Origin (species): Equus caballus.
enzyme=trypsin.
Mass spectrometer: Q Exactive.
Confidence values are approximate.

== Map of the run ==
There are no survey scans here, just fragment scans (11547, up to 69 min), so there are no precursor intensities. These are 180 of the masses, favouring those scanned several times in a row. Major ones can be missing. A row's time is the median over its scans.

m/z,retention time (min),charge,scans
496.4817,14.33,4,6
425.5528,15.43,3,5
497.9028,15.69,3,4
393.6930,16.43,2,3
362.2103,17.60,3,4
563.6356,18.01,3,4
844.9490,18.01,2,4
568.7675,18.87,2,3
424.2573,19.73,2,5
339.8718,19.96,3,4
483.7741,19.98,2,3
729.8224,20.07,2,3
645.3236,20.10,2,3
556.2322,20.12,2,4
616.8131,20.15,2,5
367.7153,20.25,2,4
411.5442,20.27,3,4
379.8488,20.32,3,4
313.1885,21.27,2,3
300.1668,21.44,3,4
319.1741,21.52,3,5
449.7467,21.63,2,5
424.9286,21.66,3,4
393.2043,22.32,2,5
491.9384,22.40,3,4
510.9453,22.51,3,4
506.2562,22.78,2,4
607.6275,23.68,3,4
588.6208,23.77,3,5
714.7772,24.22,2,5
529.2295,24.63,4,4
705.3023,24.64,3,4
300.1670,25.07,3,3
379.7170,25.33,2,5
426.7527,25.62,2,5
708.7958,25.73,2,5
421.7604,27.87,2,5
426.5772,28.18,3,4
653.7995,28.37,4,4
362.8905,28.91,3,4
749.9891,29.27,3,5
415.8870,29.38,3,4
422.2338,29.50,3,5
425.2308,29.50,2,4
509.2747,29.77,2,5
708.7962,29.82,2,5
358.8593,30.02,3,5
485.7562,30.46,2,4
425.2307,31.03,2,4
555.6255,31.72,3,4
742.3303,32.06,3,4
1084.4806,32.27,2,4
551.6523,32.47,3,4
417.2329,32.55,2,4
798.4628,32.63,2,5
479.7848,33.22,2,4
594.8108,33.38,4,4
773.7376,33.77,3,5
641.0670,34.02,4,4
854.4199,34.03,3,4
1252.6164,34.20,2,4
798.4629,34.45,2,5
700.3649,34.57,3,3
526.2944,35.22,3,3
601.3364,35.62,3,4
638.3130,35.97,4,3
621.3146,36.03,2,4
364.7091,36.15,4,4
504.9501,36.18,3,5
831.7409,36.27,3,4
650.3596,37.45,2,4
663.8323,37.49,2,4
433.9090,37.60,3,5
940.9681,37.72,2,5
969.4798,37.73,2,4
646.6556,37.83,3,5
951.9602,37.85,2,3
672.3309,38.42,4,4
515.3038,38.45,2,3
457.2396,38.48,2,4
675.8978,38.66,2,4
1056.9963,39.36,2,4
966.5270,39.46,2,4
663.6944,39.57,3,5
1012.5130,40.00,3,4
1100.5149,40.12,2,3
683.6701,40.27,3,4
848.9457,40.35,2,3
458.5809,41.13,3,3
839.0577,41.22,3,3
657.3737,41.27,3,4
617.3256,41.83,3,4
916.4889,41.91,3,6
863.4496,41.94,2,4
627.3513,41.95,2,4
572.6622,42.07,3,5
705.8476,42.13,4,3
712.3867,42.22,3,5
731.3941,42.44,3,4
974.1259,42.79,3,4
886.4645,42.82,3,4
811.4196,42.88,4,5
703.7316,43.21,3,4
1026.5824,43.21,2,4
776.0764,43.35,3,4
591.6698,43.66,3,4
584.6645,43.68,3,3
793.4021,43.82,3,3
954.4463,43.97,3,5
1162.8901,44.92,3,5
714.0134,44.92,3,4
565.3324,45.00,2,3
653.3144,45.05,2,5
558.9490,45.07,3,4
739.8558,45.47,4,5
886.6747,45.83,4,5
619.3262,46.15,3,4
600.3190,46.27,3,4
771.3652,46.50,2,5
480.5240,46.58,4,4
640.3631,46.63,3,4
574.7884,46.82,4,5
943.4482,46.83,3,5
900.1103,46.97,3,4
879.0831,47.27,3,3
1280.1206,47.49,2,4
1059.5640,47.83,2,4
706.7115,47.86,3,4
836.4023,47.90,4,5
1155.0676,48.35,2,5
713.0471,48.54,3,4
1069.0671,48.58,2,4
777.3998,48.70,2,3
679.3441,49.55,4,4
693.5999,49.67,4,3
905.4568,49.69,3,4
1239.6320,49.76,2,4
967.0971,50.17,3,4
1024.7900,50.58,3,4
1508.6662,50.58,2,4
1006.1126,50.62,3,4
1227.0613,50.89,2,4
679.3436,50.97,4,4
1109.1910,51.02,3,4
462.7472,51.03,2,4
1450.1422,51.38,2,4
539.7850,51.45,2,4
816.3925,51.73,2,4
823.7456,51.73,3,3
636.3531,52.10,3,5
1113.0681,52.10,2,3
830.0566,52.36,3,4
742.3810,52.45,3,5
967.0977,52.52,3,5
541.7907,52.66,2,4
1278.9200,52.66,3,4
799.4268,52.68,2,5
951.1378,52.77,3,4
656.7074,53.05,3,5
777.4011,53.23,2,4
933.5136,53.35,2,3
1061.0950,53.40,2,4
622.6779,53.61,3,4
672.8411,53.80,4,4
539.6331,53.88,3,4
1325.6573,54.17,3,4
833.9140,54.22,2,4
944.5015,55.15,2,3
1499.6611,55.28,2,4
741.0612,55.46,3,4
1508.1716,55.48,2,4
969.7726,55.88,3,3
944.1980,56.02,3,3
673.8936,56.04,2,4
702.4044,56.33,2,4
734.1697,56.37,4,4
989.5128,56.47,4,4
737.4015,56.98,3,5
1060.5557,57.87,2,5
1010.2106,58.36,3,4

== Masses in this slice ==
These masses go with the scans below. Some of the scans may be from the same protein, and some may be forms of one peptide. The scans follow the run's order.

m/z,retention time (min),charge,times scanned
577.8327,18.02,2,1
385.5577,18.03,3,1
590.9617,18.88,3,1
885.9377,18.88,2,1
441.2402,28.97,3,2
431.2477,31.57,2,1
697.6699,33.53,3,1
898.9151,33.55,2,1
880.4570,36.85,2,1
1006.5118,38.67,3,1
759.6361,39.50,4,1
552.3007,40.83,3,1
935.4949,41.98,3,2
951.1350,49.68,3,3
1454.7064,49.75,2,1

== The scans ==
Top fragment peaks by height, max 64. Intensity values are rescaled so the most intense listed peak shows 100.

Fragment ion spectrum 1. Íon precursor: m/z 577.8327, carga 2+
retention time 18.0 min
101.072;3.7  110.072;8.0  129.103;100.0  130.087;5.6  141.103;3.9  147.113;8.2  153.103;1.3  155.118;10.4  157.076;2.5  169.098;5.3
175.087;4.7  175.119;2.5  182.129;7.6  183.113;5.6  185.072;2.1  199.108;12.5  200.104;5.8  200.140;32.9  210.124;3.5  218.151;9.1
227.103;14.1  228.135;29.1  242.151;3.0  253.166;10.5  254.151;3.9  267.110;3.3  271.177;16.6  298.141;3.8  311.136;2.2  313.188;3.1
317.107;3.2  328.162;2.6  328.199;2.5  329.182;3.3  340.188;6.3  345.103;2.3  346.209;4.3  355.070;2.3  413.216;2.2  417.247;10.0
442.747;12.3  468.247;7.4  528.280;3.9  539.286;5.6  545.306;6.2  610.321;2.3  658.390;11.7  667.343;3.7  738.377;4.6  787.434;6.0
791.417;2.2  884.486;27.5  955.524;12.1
Fragment matches:
- 147.113: y1 +K
- 218.151: y2 +A
- 346.209: y3 +Q
- 417.247: y4 +A
- 545.306: y5 +Q
- 658.390: y6 +L
- 787.434: y7 +E
- 884.486: y8 +P
- 442.747: y8(2+)
- 955.524: y9 +A
- 200.140: b2 +AK
- 271.177: b3 +A
- 129.103: y1-H2O
- 130.087: y1-NH3
- 328.199: y3-H2O
- 329.182: y3-NH3
- 528.280: y5-NH3
- 182.129: b2-H2O
- 183.113: b2-NH3
- 253.166: b3-H2O
- 254.151: b3-NH3
- 141.103: int AP-CO
- 169.098: int AP
- 199.108: int PE-CO
- 200.104: int QA
- 227.103: int PE
- 242.151: int LQ
- 298.141: int APE
- 313.188: int LQA
- 328.162: int QAQ
- 340.188: int PEL
- 468.247: int PELQ
- 539.286: int PELQA
- 667.343: int PELQAQ
- 101.072: immonium Q
Top candidate: AKAPELQAQAK, 0.99
Protein: a variant or close relative of Apolipoprotein A-II (APOA2, P83704)

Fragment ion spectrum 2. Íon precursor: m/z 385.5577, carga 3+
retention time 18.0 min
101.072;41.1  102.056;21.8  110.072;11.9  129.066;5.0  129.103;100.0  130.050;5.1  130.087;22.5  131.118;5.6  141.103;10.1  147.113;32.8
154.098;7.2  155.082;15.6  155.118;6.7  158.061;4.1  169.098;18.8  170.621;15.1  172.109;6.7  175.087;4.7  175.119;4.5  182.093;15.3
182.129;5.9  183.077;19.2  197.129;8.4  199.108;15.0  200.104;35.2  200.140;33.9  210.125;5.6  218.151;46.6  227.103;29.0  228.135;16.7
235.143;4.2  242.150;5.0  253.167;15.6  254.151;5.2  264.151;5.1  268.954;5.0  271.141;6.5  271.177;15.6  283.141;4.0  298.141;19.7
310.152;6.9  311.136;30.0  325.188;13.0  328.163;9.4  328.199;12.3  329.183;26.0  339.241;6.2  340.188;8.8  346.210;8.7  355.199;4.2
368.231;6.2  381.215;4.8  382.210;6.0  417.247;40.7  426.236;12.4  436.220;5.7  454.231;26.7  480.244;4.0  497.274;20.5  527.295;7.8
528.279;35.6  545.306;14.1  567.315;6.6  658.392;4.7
The same neutral mass as scan 1, at another charge and at about the same time. The peaks in common include scan 1's b2, b3, y1, y2, y3, y4, y5 and y6.
Fragment matches:
- 147.113: y1 +K
- 218.151: y2 +A
- 346.210: y3 +Q
- 417.247: y4 +A
- 545.306: y5 +Q
- 658.392: y6 +L
- 200.140: b2 +AK
- 271.177: b3 +A
- 368.231: b4 +P
- 497.274: b5 +E
- 129.103: y1-H2O
- 130.087: y1-NH3
- 328.199: y3-H2O
- 329.183: y3-NH3
- 528.279: y5-NH3
- 182.129: b2-H2O
- 253.167: b3-H2O
- 254.151: b3-NH3
- 480.244: b5-NH3
- 271.141: int AQA
- 298.141: int APE
- 328.163: int QAQ
- 340.188: int PEL
- 426.236: int KAPE
- 101.072: immonium Q
- 102.056: immonium E
Top candidate: AKAPELQAQAK, 0.99
Protein: a variant or close relative of Apolipoprotein A-II (APOA2, P83704)

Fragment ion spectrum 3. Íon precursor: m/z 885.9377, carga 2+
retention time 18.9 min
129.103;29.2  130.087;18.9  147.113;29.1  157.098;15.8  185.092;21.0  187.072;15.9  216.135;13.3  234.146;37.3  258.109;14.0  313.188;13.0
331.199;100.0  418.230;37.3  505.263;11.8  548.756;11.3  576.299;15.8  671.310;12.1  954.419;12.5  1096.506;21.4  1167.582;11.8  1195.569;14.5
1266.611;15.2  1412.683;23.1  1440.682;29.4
Fragment matches:
- 147.113: y1 +K
- 234.146: y2 +S
- 331.199: y3 +P
- 418.230: y4 +S
- 505.263: y5 +S
- 576.299: y6 +A
- 187.072: b2 +GE
- 258.109: b3 +A
- 671.310: b7
- 1096.506: b12
- 548.756: b12(2+)
- 1195.569: b13 +V
- 1266.611: b14 +A
- 1440.682: b16 +SS
- 129.103: y1-H2O
- 130.087: y1-NH3
- 216.135: y2-H2O
- 313.188: y3-H2O
- 1167.582: a13
- 1412.683: a16
- 157.098: int SP-CO
- 185.092: int SP
Top candidate: GEAAGERPGEAAVASSPSK, 0.99
Protein: Myristoylated alanine-rich C-kinase substrate (MARCKS, A0A9L0R1A9)

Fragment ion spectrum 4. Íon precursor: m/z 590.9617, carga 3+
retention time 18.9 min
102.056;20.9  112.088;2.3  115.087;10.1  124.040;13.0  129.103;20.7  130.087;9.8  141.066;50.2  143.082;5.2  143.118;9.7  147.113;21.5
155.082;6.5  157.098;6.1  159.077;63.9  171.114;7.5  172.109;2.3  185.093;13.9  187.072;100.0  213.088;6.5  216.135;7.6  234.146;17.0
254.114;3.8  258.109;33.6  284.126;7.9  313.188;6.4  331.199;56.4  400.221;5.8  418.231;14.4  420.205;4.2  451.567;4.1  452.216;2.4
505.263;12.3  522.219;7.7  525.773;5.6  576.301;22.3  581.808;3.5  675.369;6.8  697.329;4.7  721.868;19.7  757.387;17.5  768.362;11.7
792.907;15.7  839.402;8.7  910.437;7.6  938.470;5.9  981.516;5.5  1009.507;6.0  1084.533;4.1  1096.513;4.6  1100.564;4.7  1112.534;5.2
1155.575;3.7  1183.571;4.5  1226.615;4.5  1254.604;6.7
The same neutral mass as scan 3, at another charge and at about the same time. The peaks in common include scan 3's b3, b12, y1, y2, y3, y4, y5 and y6.
Fragment matches:
- 147.113: y1 +K
- 234.146: y2 +S
- 331.199: y3 +P
- 418.231: y4 +S
- 505.263: y5 +S
- 576.301: y6 +A
- 675.369: y7 +V
- 1100.564: y12
- 721.868: y15(2+) +GER
- 757.387: y16(2+) +A
- 792.907: y17(2+) +A
- 187.072: b2 +GE
- 258.109: b3 +A
- 768.362: b8
- 1096.513: b12
- 129.103: y1-H2O
- 130.087: y1-NH3
- 216.135: y2-H2O
- 313.188: y3-H2O
- 157.098: y3-H2O(2+)
- 400.221: y4-H2O
- 159.077: a2
- 115.087: int AA-CO
- 143.082: int AA
- 143.118: int AV-CO
- 155.082: int PG
- 171.114: int AV
- 185.093: int SP
- 284.126: int PGE
- 102.056: immonium E
- 112.088: immonium R-NH3
Top candidate: GEAAGERPGEAAVASSPSK, 0.99
Protein: Myristoylated alanine-rich C-kinase substrate (MARCKS, A0A9L0R1A9)

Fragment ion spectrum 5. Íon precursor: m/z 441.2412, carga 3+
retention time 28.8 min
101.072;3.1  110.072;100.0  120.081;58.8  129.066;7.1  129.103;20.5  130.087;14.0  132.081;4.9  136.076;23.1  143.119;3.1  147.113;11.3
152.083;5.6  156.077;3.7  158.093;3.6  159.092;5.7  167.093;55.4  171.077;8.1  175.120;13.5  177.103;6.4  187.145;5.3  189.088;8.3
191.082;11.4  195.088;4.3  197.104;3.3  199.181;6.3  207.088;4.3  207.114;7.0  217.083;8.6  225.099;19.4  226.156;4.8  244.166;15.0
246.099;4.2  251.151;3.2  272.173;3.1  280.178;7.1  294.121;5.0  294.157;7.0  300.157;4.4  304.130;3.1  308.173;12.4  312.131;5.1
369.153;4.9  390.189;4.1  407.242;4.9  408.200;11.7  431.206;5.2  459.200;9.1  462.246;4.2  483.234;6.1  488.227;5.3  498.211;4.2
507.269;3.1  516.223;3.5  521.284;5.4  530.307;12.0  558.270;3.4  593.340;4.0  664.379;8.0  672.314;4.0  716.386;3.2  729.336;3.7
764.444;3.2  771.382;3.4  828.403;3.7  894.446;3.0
Fragment matches:
- 147.113: y1 +K
- 244.166: y2 +P
- 764.444: y6
- 225.099: b2 +HS
- 312.131: b3 +S
- 459.200: b4 +F
- 558.270: b5 +V
- 672.314: b6 +N
- 771.382: b7 +V
- 483.234: b8(2+) +H(cam)
- 129.103: y1-H2O
- 130.087: y1-NH3
- 226.156: y2-H2O
- 207.088: b2-H2O
- 294.121: b3-H2O
- 197.104: a2
- 431.206: a4
- 280.178: int H(cam)L-CO
- 294.157: int VH(cam)
- 308.173: int H(cam)L
- 407.242: int VH(cam)L
- 408.200: int NVH(cam)
- 507.269: int VNVH(cam)
- 521.284: int NVH(cam)L
- 110.072: immonium H
- 120.081: immonium F
Top candidate: HSSFVNVH(cam)LPK, 0.70
Protein: Serpin family A member 1 (SERPINA1, A0A5F5PRE7), if the peptide is right

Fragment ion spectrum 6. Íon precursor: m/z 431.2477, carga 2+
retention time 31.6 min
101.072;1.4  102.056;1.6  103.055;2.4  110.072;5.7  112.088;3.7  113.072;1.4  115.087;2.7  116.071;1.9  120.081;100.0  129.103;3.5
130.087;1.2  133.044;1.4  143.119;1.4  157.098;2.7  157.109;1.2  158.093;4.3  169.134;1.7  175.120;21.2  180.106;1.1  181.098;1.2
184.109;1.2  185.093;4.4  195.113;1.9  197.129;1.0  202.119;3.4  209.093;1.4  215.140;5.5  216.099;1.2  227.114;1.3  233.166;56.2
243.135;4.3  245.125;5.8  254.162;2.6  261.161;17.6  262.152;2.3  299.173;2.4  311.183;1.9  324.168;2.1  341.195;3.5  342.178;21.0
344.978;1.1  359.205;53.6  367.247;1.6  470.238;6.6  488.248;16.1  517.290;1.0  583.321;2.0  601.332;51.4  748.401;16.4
Fragment matches:
- 175.120: y1 +R
- 262.152: y2 +S
- 359.205: y3 +P
- 488.248: y4 +E
- 601.332: y5 +L
- 748.401: y6 +F
- 261.161: b2 +LF
- 157.109: y1-H2O
- 158.093: y1-NH3
- 245.125: y2-NH3
- 341.195: y3-H2O
- 342.178: y3-NH3
- 470.238: y4-H2O
- 583.321: y5-H2O
- 233.166: a2
- 157.098: int PS-CO
- 185.093: int PS
- 215.140: int LE-CO
- 243.135: int LE
- 102.056: immonium E
- 112.088: immonium R-NH3
- 120.081: immonium F
Top candidate: LFLEPSR, 0.99
Protein: Plasminogen (PLG, A0A9L0SQ87)

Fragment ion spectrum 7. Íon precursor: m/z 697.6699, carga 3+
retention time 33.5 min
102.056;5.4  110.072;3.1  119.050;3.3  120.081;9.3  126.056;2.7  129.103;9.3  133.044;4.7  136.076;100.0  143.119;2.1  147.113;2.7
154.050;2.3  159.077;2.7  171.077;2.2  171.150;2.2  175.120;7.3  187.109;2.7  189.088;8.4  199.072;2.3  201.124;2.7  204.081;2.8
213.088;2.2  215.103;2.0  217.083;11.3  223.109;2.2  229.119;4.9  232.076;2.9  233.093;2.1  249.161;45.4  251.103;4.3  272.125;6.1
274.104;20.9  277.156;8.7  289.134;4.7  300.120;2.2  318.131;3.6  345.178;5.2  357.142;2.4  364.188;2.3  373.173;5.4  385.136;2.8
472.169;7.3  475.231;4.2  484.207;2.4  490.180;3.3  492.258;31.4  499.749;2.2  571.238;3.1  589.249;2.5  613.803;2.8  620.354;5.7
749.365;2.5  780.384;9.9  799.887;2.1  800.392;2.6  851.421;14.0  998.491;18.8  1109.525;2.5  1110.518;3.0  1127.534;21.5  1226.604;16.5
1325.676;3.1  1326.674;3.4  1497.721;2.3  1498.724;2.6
Fragment matches:
- 175.120: y1 +R
- 492.258: y4 +PGY
- 620.354: y5 +K
- 780.384: y6 +C(cam)
- 851.421: y7 +A
- 998.491: y8 +F
- 499.749: y8(2+)
- 1127.534: y9 +E
- 1226.604: y10 +V
- 613.803: y10(2+)
- 1325.676: y11 +V
- 1497.721: y13 +GD
- 749.365: y13(2+)
- 799.887: y14(2+) +T
- 277.156: b2 +LY
- 364.188: b3 +S
- 475.231: y4-NH3
- 1109.525: y9-H2O
- 249.161: a2
- 159.077: int TG
- 187.109: int DV-CO
- 189.088: int SE-CO
- 199.072: int SE-H2O
- 201.124: int VE-CO
- 204.081: int AC(cam)-CO
- 215.103: int DV
- 217.083: int SE
- 223.109: int YS-CO
- 229.119: int VE
- 232.076: int AC(cam)
- 233.093: int YS-H2O
- 251.103: int YS
- 272.125: int GDV
- 274.104: int TGD
- 289.134: int C(cam)K
- 300.120: int SET-H2O
- 318.131: int SET
- 373.173: int TGDV
- 102.056: immonium E
- 120.081: immonium F
- 133.044: immonium C(cam)
- 136.076: immonium Y
- 800.392: y14(2+) 13C
- 1110.518: y9-H2O 13C
- 1326.674: y11 13C
- 1498.724: y13 13C
Top candidate: LYSETGDVVEFAC(cam)KPGYR, 0.99
Protein: Complement factor H (CFH, F7E3H8)

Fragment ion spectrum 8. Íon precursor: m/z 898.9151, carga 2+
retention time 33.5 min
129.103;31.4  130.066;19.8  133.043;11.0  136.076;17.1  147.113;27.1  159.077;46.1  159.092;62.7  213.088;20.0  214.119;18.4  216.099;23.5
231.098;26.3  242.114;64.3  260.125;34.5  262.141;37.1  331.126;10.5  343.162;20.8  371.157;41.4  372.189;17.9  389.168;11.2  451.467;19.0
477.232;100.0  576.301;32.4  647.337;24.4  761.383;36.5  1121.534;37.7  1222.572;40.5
Fragment matches:
- 147.113: y1 +K
- 262.141: y2 +D
- 477.232: y4 +SQ
- 576.301: y5 +V
- 647.337: y6 +A
- 761.383: y7 +N
- 1121.534: y10 +SC(cam)I
- 1222.572: y11 +T
- 159.077: b2 +TG
- 260.125: b3 +T
- 389.168: b4 +E
- 129.103: y1-H2O
- 372.189: y3-H2O
- 242.114: b3-H2O
- 371.157: b4-H2O
- 213.088: int TE-H2O
- 216.099: int SQ
- 231.098: int TE
- 331.126: int SQD
- 133.043: immonium C(cam)
- 159.092: immonium W
Top candidate: TGTEWTSC(cam)INAVSQDK, 0.99
Protein: Complement C2 (C2, A0A3Q2IDE0)

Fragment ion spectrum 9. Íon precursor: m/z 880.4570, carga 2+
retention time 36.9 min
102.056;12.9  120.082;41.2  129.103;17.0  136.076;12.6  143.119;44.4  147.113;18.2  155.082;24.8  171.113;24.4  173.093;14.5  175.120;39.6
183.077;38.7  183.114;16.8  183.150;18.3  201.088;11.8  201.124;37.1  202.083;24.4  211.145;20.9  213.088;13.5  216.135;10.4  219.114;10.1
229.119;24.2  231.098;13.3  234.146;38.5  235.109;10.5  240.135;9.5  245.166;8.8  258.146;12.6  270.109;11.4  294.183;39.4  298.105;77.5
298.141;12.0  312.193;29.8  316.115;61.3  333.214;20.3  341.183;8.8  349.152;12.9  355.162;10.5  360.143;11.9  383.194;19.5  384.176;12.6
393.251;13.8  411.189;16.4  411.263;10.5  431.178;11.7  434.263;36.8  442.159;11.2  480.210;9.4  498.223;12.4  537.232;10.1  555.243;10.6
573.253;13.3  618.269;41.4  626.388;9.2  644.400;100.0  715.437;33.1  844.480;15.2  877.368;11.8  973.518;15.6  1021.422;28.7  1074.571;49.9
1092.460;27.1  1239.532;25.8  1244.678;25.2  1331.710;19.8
Fragment matches:
- 147.113: y1 +K
- 234.146: y2 +S
- 333.214: y3 +V
- 434.263: y4 +T
- 644.400: y6 +PL
- 715.437: y7 +A
- 844.480: y8 +E
- 973.518: y9 +E
- 1074.571: y10 +T
- 1244.678: y12 +GI
- 1331.710: y13 +S
- 201.088: b2 +Q(deam)A
- 316.115: b3 +D
- 573.253: b6 +LSG
- 129.103: y1-H2O
- 216.135: y2-H2O
- 626.388: y6-H2O
- 183.077: b2-H2O
- 298.105: b3-H2O
- 411.189: b4-H2O
- 498.223: b5-H2O
- 555.243: b6-H2O
- 102.056: a1
- 173.093: a2
- 143.119: int GI-CO
- 171.113: int GI
- 183.114: int LS-H2O
- 183.150: int PL-CO
- 201.124: int LS
- 211.145: int PL
- 213.088: int TE-H2O
- 229.119: int DL
- 231.098: int TE
- 240.135: int LSG-H2O
- 258.146: int LSG
- 294.183: int PLT-H2O
- 298.141: int EAP
- 312.193: int PLT
- 360.143: int TEE
- 411.263: int PLTV
- 431.178: int TEEA
Top candidate: Q(deam)ADLSGITEEAPLTVSK, 0.99
Protein: a variant or close relative of Serpin family A member 1 (SERPINA1, A0A5F5PRE7)

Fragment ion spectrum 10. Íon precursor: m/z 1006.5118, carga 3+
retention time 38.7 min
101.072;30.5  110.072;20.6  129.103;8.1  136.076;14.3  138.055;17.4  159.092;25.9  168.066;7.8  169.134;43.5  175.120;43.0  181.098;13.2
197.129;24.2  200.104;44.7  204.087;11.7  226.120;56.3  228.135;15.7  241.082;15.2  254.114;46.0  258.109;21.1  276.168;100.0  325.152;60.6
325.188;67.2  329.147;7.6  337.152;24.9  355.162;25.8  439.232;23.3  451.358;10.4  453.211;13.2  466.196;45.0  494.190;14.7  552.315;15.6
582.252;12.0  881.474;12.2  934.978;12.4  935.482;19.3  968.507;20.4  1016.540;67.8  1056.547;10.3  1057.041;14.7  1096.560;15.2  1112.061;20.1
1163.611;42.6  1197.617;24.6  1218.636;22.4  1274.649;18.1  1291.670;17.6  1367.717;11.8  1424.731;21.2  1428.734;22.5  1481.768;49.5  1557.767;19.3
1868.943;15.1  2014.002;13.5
Fragment matches:
- 175.120: y1 +R
- 276.168: y2 +T
- 1016.540: y10
- 1163.611: y11 +F
- 1291.670: y12 +Q
- 1428.734: y13 +H
- 1557.767: y14 +E
- 1868.943: y17 +PTI
- 934.978: y17(2+)
- 1056.547: y20(2+) +VGS
- 1218.636: y23(2+) +PVQ
- 254.114: b3 +D(-h2o)GV
- 325.152: b4 +A
- 453.211: b5 +Q
- 582.252: b6 +E
- 1274.649: y12-NH3
- 1112.061: y21-NH3(2+)
- 226.120: a3
- 169.134: int PV-CO
- 197.129: int PV
- 200.104: int AQ
- 228.135: int VQ
- 258.109: int QE
- 325.188: int PVQ
- 329.147: int AQE
- 337.152: int QEP-H2O
- 355.162: int QEP
- 101.072: immonium Q
- 110.072: immonium H
- 935.482: y17(2+) 13C
- 1057.041: y20(2+) 13C
Top candidate: D(-h2o)GVAQEPVQVGSPTIEHQFPLGAVTSDTR, 0.40
Protein: Alpha-1-B glycoprotein (A1BG, F6VJR6), if the peptide is right

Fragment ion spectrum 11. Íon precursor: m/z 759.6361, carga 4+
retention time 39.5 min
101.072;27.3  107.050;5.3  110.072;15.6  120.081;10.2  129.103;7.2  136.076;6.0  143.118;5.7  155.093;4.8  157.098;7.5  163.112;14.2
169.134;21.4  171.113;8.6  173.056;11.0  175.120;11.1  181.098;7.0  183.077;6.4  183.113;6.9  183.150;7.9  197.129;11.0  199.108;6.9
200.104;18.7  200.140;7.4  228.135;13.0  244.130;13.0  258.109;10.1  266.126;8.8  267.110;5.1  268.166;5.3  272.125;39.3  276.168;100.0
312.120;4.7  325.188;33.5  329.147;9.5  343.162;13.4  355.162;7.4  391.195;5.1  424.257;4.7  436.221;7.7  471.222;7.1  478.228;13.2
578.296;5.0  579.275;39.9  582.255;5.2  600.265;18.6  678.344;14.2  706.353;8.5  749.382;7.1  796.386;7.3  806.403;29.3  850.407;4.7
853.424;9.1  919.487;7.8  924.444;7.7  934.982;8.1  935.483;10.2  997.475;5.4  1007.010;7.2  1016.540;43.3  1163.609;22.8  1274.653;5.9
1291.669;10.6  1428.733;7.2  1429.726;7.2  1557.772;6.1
Fragment matches:
- 175.120: y1 +R
- 276.168: y2 +T
- 391.195: y3 +D
- 478.228: y4 +S
- 579.275: y5 +T
- 678.344: y6 +V
- 749.382: y7 +A
- 806.403: y8 +G
- 919.487: y9 +L
- 1016.540: y10 +P
- 1163.609: y11 +F
- 1291.669: y12 +Q
- 1428.733: y13 +H
- 1557.772: y14 +E
- 934.982: y17(2+) +PTI
- 1007.010: y19(2+) +GS
- 173.056: b2 +DG
- 272.125: b3 +V
- 343.162: b4 +A
- 471.222: b5 +Q
- 600.265: b6 +E
- 796.386: b8 +PV
- 924.444: b9 +Q
- 1274.653: y12-NH3
- 706.353: y13-NH3(2+)
- 582.255: b6-H2O
- 244.130: a3
- 129.103: int GV-CO
- 143.118: int VA-CO
- 157.098: int GV
- 169.134: int PV-CO
- 171.113: int VA
- 181.098: int PT-H2O
- 197.129: int PV
- 199.108: int PT
- 200.104: int AQ
- 200.140: int VQ-CO
- 228.135: int VQ
- 258.109: int QE
- 266.126: int HQ
- 267.110: int EH
- 268.166: int PLG
- 325.188: int PVQ
- 329.147: int AQE
- 355.162: int QEP
- 424.257: int PVQV
- 578.296: int PTIEH
- 101.072: immonium Q
- 110.072: immonium H
- 120.081: immonium F
- 935.483: y17(2+) 13C
- 1429.726: y13 13C
Top candidate: DGVAQEPVQVGSPTIEHQFPLGAVTSDTR, 0.99
Protein: Alpha-1-B glycoprotein (A1BG, F6VJR6)

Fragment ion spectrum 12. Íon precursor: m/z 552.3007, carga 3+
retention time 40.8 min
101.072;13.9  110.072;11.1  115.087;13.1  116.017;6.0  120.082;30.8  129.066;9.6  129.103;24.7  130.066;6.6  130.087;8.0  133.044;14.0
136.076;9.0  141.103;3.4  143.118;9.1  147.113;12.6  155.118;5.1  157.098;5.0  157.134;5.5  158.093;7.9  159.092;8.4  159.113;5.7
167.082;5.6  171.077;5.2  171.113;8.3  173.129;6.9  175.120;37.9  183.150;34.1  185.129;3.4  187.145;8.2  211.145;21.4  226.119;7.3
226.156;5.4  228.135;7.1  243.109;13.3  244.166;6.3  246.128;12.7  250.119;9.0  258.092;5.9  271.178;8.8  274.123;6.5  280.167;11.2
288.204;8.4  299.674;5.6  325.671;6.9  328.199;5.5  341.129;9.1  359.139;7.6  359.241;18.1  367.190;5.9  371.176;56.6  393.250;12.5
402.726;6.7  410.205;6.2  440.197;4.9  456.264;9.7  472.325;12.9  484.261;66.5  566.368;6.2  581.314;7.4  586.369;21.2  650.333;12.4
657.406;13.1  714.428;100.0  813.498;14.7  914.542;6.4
Fragment matches:
- 175.120: y1 +R
- 288.204: y2 +L
- 359.241: y3 +A
- 472.325: y4 +L
- 586.369: y5 +N
- 657.406: y6 +A
- 714.428: y7 +G
- 813.498: y8 +V
- 914.542: y9 +T
- 211.145: b2 +PI
- 371.176: b3 +C(cam)
- 484.261: b4 +L
- 581.314: b5 +P
- 158.093: y1-NH3
- 271.178: y2-NH3
- 183.150: a2
- 456.264: a4
- 101.072: int GA-CO
- 129.066: int GA
- 129.103: int VG-CO
- 157.098: int VG
- 157.134: int LA-CO
- 185.129: int LA
- 228.135: int NL
- 243.109: int GAN
- 246.128: int IC(cam)-CO
- 258.092: int PC(cam)
- 274.123: int IC(cam)
- 341.129: int PC(cam)T-H2O
- 359.139: int PC(cam)T
- 133.044: immonium C(cam)
Top candidate: PIC(cam)LPC(cam)TVGANLALR, 0.99
Protein: Complement C2 (C2, A0A3Q2IDE0)

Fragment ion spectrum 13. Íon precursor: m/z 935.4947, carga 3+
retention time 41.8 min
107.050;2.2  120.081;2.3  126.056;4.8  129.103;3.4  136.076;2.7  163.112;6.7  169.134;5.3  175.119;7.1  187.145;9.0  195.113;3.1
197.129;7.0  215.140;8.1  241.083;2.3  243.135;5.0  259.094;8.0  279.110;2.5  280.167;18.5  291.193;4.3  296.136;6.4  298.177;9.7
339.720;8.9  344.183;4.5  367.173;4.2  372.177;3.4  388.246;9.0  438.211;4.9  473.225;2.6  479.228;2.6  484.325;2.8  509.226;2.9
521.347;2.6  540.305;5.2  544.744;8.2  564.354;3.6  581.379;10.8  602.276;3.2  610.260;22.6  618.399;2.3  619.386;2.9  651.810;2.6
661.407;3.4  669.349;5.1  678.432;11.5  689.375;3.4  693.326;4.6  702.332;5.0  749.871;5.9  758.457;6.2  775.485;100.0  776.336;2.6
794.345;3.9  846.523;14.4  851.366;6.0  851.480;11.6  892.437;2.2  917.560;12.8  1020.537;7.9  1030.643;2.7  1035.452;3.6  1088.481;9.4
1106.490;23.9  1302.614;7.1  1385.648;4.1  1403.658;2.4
Fragment matches:
- 175.119: y1 +R
- 484.325: y4 +PVL
- 581.379: y5 +P
- 291.193: y5(2+)
- 678.432: y6 +P
- 339.720: y6(2+)
- 775.485: y7 +P
- 388.246: y7(2+)
- 846.523: y8 +A
- 917.560: y9 +A
- 1030.643: y10 +L
- 296.136: b2 +TH(cam)
- 367.173: b3 +A
- 438.211: b4 +A
- 610.260: b6 +GD
- 794.345: b8 +PS
- 851.366: b9 +G
- 1035.452: b11 +PS
- 1106.490: b12 +A
- 602.276: b13(2+) +P
- 1302.614: b14 +V
- 651.810: b14(2+)
- 1403.658: b15 +T
- 702.332: b15(2+)
- 564.354: y5-NH3
- 661.407: y6-NH3
- 758.457: y7-NH3
- 776.336: b8-H2O
- 509.226: b11-H2O(2+)
- 1088.481: b12-H2O
- 544.744: b12-H2O(2+)
- 1385.648: b15-H2O
- 693.326: b15-H2O(2+)
- 749.871: b16-H2O(2+)
- 169.134: int PV-CO
- 187.145: int TI-CO
- 195.113: int PP
- 197.129: int PV
- 215.140: int TI
- 241.083: int EE-H2O
- 243.135: int IE
- 259.094: int EE
- 280.167: int PVT-H2O
- 298.177: int PVT
- 344.183: int TIE
- 372.177: int IEE
- 473.225: int TIEE
- 540.305: int PVTIE
- 669.349: int PVTIEE
Top candidate: TH(cam)AAGDPSGPSAPVTIEELAAPPPPVLR, 0.45 / (cam)-THAAGDPSGPSAPVTIEELAAPPPPVLR, 0.25
Same sequence; the site is what is uncertain.
Protein: Alpha-1-B glycoprotein (A1BG, F6VJR6), if the peptide is right

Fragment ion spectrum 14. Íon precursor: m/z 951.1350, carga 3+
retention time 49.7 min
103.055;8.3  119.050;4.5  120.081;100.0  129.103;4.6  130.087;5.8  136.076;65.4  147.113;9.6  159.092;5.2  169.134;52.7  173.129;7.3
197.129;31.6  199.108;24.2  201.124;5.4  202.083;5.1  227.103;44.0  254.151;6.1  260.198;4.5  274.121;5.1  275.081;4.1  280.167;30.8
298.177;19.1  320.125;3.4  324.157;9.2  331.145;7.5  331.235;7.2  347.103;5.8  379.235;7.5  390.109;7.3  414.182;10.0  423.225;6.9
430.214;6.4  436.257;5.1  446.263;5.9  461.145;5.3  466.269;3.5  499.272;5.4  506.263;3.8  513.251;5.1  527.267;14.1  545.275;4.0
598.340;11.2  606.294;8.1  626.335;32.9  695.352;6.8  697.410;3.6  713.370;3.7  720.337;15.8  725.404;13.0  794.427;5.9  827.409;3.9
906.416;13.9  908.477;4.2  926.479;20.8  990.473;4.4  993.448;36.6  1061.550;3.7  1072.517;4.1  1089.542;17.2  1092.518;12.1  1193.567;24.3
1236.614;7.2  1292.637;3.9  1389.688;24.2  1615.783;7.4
Fragment matches:
- 147.113: y1 +K
- 260.198: y2 +L
- 331.235: y3 +A
- 446.263: y4 +D
- 606.294: y5 +C(cam)
- 720.337: y6 +N
- 906.416: y7 +W
- 993.448: y8 +S
- 1092.518: y9 +V
- 1193.567: y10 +T
- 1292.637: y11 +V
- 1389.688: y12 +P
- 695.352: y12(2+)
- 1615.783: y14 +PE
- 197.129: b2 +VP
- 513.251: b5 +VGC(cam)
- 626.335: b6 +L
- 725.404: b7 +V
- 926.479: b9 +SN
- 1089.542: b10 +Y
- 1236.614: b11 +F
- 129.103: y1-H2O
- 130.087: y1-NH3
- 794.427: b8-H2O
- 908.477: b9-H2O
- 1072.517: b10-NH3
- 169.134: a2
- 598.340: a6
- 697.410: a7
- 1061.550: a10
- 173.129: int VT-CO
- 199.108: int PE-CO
- 201.124: int VT
- 202.083: int SN
- 227.103: int PE
- 254.151: int PVG
- 274.121: int C(cam)L
- 275.081: int NC(cam)
- 280.167: int PVT-H2O
- 298.177: int PVT
- 324.157: int PEP
- 331.145: int GC(cam)L
- 347.103: int C(cam)DA
- 390.109: int NC(cam)D
- 414.182: int PVGC(cam)
- 423.225: int PEPV
- 430.214: int VGC(cam)L
- 461.145: int NC(cam)DA
- 527.267: int PVGC(cam)L
- 120.081: immonium F
- 136.076: immonium Y
- 159.092: immonium W
Top candidate: VPVGC(cam)LVSNYFPEPVTVSWNC(cam)DALK, 0.99
Protein: Immunoglobulin heavy constant mu (IGHM, H9GZQ9)

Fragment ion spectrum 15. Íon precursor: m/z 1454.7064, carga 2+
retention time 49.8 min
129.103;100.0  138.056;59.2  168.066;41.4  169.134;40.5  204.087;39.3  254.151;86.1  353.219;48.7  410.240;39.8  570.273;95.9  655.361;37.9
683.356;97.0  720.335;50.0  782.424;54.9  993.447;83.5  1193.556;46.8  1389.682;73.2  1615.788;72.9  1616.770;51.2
Relative to scan 14, this peptide measures about 57.02 Da heavier. Shared peaks include scan 14's y6, y8, y10, y12 and y14. Shifted by that mass: scan 14's b2 to 254.151, b5 to 570.273, b6 to 683.356, b7 to 782.424.
Fragment matches:
- 720.335: y6
- 993.447: y8 +SW
- 1193.556: y10 +TV
- 1389.682: y12 +PV
- 1615.788: y14 +PE
- 254.151: b2 +(cam)-VP
- 353.219: b3 +V
- 410.240: b4 +G
- 570.273: b5 +C(cam)
- 683.356: b6 +L
- 782.424: b7 +V
- 1616.770: b14
- 129.103: a1
- 655.361: a6
Top candidate: (cam)-VPVGC(cam)LVSNYFPEPVTVSWNC(cam)DALK, 0.75
Protein: Immunoglobulin heavy constant mu (IGHM, H9GZQ9), if the peptide is right

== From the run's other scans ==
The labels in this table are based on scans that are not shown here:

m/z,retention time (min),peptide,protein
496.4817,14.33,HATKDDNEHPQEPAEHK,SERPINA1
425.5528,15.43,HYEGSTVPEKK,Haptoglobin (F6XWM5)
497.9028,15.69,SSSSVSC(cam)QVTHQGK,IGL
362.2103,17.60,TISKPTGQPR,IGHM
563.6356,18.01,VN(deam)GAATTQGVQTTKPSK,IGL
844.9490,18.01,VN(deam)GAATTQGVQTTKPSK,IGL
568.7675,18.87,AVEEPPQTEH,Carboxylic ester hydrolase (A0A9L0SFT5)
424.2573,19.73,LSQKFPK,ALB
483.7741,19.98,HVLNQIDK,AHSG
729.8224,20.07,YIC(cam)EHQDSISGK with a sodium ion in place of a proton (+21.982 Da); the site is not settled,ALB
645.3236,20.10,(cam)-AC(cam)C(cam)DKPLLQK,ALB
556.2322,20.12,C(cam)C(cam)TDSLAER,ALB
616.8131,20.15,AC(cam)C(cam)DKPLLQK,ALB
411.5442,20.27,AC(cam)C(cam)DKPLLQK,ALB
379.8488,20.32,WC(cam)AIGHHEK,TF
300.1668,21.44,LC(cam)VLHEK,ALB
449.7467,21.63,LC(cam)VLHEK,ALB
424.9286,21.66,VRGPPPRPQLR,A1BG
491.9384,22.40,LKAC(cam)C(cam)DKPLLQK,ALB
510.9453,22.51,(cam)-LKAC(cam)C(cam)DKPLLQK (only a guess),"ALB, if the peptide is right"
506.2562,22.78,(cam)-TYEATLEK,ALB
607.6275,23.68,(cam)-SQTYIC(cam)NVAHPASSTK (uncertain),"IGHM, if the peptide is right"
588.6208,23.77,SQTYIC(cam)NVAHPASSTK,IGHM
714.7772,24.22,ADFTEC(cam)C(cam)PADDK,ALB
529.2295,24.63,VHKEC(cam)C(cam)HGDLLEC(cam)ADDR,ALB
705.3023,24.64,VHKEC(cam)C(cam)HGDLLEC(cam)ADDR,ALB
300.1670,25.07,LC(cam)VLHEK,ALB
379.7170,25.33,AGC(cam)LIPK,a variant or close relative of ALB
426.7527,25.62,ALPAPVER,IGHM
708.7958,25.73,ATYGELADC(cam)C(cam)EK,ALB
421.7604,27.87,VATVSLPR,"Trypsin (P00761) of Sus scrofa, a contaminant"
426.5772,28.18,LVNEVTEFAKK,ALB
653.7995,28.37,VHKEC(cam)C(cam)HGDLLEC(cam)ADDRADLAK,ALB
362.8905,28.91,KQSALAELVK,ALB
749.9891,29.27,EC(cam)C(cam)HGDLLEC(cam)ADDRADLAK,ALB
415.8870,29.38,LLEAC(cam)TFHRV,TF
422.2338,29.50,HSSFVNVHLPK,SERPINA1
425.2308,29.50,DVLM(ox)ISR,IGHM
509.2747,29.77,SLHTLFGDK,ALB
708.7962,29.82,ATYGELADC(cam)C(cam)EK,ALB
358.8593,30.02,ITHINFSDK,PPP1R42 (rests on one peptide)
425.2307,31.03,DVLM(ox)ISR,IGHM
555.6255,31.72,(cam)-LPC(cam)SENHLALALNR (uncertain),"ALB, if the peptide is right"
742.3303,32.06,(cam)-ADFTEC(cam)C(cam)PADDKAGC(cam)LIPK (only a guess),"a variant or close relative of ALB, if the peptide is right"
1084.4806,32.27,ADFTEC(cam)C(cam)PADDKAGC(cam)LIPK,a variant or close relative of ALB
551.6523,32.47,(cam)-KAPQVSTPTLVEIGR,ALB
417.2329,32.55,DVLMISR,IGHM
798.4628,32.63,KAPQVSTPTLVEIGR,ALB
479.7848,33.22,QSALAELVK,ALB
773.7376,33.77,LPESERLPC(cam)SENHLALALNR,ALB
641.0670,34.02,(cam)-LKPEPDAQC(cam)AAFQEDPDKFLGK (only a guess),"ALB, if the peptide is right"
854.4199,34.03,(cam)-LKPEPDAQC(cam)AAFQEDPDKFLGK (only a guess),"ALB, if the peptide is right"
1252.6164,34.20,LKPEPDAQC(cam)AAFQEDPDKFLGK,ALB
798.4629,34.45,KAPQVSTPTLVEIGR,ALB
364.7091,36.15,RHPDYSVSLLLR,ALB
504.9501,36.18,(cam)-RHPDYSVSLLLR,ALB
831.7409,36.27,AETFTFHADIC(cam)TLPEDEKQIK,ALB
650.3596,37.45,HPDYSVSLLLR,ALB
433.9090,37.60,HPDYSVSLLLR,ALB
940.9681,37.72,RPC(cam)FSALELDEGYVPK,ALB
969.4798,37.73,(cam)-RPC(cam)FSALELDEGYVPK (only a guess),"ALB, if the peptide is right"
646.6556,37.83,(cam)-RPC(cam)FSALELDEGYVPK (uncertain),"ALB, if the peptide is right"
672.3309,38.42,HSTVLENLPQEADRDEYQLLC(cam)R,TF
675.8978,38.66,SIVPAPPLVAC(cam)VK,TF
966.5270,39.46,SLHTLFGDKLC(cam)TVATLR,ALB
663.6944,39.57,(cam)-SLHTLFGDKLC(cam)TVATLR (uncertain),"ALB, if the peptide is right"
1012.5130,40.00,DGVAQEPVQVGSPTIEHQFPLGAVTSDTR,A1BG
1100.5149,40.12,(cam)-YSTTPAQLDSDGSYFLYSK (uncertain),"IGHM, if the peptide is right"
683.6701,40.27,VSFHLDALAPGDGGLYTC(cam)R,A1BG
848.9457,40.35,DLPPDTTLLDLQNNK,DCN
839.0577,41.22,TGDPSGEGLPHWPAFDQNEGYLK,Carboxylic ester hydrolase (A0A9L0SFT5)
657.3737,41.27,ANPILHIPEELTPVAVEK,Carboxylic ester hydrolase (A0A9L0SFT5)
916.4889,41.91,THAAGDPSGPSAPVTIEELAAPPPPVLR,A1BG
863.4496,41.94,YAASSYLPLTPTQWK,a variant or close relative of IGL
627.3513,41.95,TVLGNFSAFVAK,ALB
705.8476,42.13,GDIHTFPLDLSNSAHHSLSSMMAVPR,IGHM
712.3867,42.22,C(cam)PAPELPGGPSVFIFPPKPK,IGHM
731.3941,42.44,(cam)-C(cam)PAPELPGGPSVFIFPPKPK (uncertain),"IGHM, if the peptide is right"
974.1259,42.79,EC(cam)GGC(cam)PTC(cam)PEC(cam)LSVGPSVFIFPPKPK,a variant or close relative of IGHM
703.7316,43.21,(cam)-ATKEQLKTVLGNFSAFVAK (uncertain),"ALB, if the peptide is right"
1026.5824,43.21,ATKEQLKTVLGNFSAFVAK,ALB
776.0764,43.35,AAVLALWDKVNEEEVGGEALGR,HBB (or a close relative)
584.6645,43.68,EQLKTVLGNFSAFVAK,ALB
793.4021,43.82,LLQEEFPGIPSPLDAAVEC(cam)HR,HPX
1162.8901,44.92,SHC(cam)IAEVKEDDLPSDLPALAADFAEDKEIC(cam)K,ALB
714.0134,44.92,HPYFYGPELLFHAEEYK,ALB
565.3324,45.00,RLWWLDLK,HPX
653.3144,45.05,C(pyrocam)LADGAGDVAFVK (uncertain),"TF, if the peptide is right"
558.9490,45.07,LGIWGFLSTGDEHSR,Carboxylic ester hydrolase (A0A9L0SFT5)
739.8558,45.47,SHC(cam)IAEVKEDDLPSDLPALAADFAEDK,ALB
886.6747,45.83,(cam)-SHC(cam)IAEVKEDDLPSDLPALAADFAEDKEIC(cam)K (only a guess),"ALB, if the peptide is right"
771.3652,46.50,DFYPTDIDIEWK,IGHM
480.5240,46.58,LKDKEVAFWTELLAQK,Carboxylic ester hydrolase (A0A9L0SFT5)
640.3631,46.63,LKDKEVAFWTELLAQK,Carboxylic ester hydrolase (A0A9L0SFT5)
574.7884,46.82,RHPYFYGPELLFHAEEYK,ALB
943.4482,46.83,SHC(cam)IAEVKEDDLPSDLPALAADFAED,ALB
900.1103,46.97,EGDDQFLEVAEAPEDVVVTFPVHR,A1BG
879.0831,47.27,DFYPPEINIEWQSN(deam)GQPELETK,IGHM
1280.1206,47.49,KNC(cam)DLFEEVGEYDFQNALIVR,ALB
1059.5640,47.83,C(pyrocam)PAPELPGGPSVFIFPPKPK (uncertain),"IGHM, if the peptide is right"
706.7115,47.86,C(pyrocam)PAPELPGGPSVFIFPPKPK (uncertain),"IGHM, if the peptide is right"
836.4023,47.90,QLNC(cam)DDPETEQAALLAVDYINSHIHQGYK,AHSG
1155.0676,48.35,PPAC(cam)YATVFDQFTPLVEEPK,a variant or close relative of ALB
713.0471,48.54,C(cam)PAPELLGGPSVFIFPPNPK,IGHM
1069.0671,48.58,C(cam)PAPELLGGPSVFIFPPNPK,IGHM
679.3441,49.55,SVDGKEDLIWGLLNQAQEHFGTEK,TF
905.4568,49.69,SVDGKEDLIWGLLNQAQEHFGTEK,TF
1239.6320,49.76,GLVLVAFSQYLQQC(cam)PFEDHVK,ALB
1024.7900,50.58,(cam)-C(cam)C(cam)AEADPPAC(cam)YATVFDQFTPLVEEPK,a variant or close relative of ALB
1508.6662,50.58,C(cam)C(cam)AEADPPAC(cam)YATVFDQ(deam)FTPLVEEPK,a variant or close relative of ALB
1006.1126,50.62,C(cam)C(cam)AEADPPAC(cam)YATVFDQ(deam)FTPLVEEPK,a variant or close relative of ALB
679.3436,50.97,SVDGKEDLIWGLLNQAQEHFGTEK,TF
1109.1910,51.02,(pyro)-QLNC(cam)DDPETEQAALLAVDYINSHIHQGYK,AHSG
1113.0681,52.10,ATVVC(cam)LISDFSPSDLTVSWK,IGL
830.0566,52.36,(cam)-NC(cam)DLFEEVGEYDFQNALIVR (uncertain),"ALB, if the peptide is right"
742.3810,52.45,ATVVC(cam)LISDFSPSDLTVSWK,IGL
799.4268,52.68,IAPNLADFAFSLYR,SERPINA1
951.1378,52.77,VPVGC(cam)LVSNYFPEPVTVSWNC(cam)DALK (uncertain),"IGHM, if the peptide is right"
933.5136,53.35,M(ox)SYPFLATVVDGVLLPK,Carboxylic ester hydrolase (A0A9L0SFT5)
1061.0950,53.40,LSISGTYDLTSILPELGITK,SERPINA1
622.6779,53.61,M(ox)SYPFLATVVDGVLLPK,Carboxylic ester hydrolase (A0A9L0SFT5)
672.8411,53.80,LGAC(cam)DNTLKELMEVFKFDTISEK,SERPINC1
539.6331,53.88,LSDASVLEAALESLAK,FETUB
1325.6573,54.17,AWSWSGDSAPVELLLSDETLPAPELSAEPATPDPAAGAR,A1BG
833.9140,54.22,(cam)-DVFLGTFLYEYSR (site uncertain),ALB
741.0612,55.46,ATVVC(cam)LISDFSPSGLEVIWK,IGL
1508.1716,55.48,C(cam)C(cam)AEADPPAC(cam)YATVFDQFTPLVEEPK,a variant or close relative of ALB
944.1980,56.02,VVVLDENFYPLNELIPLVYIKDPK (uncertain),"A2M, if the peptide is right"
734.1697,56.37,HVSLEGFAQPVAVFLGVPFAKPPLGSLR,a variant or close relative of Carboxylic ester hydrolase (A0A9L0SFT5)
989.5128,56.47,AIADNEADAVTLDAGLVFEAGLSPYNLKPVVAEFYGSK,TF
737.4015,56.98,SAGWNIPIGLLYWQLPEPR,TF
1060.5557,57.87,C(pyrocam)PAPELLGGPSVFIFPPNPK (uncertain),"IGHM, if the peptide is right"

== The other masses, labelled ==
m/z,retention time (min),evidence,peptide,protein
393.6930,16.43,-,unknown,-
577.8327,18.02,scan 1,AKAPELQAQAK,a variant or close relative of APOA2
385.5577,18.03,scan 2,AKAPELQAQAK,a variant or close relative of APOA2
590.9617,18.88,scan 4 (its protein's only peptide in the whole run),GEAAGERPGEAAVASSPSK,MARCKS (rests on one peptide)
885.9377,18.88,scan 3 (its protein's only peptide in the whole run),GEAAGERPGEAAVASSPSK,MARCKS (rests on one peptide)
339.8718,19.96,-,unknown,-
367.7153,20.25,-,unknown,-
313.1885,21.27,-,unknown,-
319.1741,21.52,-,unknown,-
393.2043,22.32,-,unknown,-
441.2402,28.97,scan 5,HSSFVNVH(cam)LPK (uncertain),"SERPINA1, if the peptide is right"
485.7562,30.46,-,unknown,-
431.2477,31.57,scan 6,LFLEPSR,PLG
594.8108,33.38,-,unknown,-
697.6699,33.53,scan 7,LYSETGDVVEFAC(cam)KPGYR,CFH
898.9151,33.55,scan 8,TGTEWTSC(cam)INAVSQDK,Complement C2 (A0A3Q2IDE0)
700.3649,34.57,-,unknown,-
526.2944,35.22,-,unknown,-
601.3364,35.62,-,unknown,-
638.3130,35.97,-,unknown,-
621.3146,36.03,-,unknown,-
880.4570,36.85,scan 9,Q(deam)ADLSGITEEAPLTVSK,a variant or close relative of SERPINA1
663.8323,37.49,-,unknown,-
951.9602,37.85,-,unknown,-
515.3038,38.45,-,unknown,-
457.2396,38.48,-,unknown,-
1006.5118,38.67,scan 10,D(-h2o)GVAQEPVQVGSPTIEHQFPLGAVTSDTR (only a guess),"A1BG, if the peptide is right"
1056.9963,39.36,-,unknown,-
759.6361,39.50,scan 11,DGVAQEPVQVGSPTIEHQFPLGAVTSDTR,A1BG
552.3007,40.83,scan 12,PIC(cam)LPC(cam)TVGANLALR,Complement C2 (A0A3Q2IDE0)
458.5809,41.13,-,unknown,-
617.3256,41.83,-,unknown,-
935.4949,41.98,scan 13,TH(cam)AAGDPSGPSAPVTIEELAAPPPPVLR (only a guess),"A1BG, if the peptide is right"
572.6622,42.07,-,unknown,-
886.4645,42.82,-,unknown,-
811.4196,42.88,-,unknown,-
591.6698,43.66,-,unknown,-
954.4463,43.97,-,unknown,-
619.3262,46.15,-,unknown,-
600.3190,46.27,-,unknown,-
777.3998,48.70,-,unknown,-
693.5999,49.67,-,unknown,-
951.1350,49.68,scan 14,VPVGC(cam)LVSNYFPEPVTVSWNC(cam)DALK,IGHM
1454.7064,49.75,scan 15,(cam)-VPVGC(cam)LVSNYFPEPVTVSWNC(cam)DALK (uncertain),"IGHM, if the peptide is right"
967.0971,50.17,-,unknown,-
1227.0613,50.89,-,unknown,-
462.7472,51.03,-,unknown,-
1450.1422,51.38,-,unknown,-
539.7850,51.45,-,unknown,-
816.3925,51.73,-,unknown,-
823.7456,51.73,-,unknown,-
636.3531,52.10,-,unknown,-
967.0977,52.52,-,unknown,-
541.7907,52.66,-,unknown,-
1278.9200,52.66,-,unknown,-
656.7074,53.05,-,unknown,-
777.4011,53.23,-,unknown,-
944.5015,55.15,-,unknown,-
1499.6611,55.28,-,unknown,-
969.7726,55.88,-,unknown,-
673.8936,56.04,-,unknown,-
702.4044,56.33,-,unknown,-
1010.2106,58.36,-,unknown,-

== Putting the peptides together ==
- Scans 8 and 12: 2 peptides of Complement C2 (C2, A0A3Q2IDE0). These scans cover residues 447-461 and 499-514 of its 619 residues.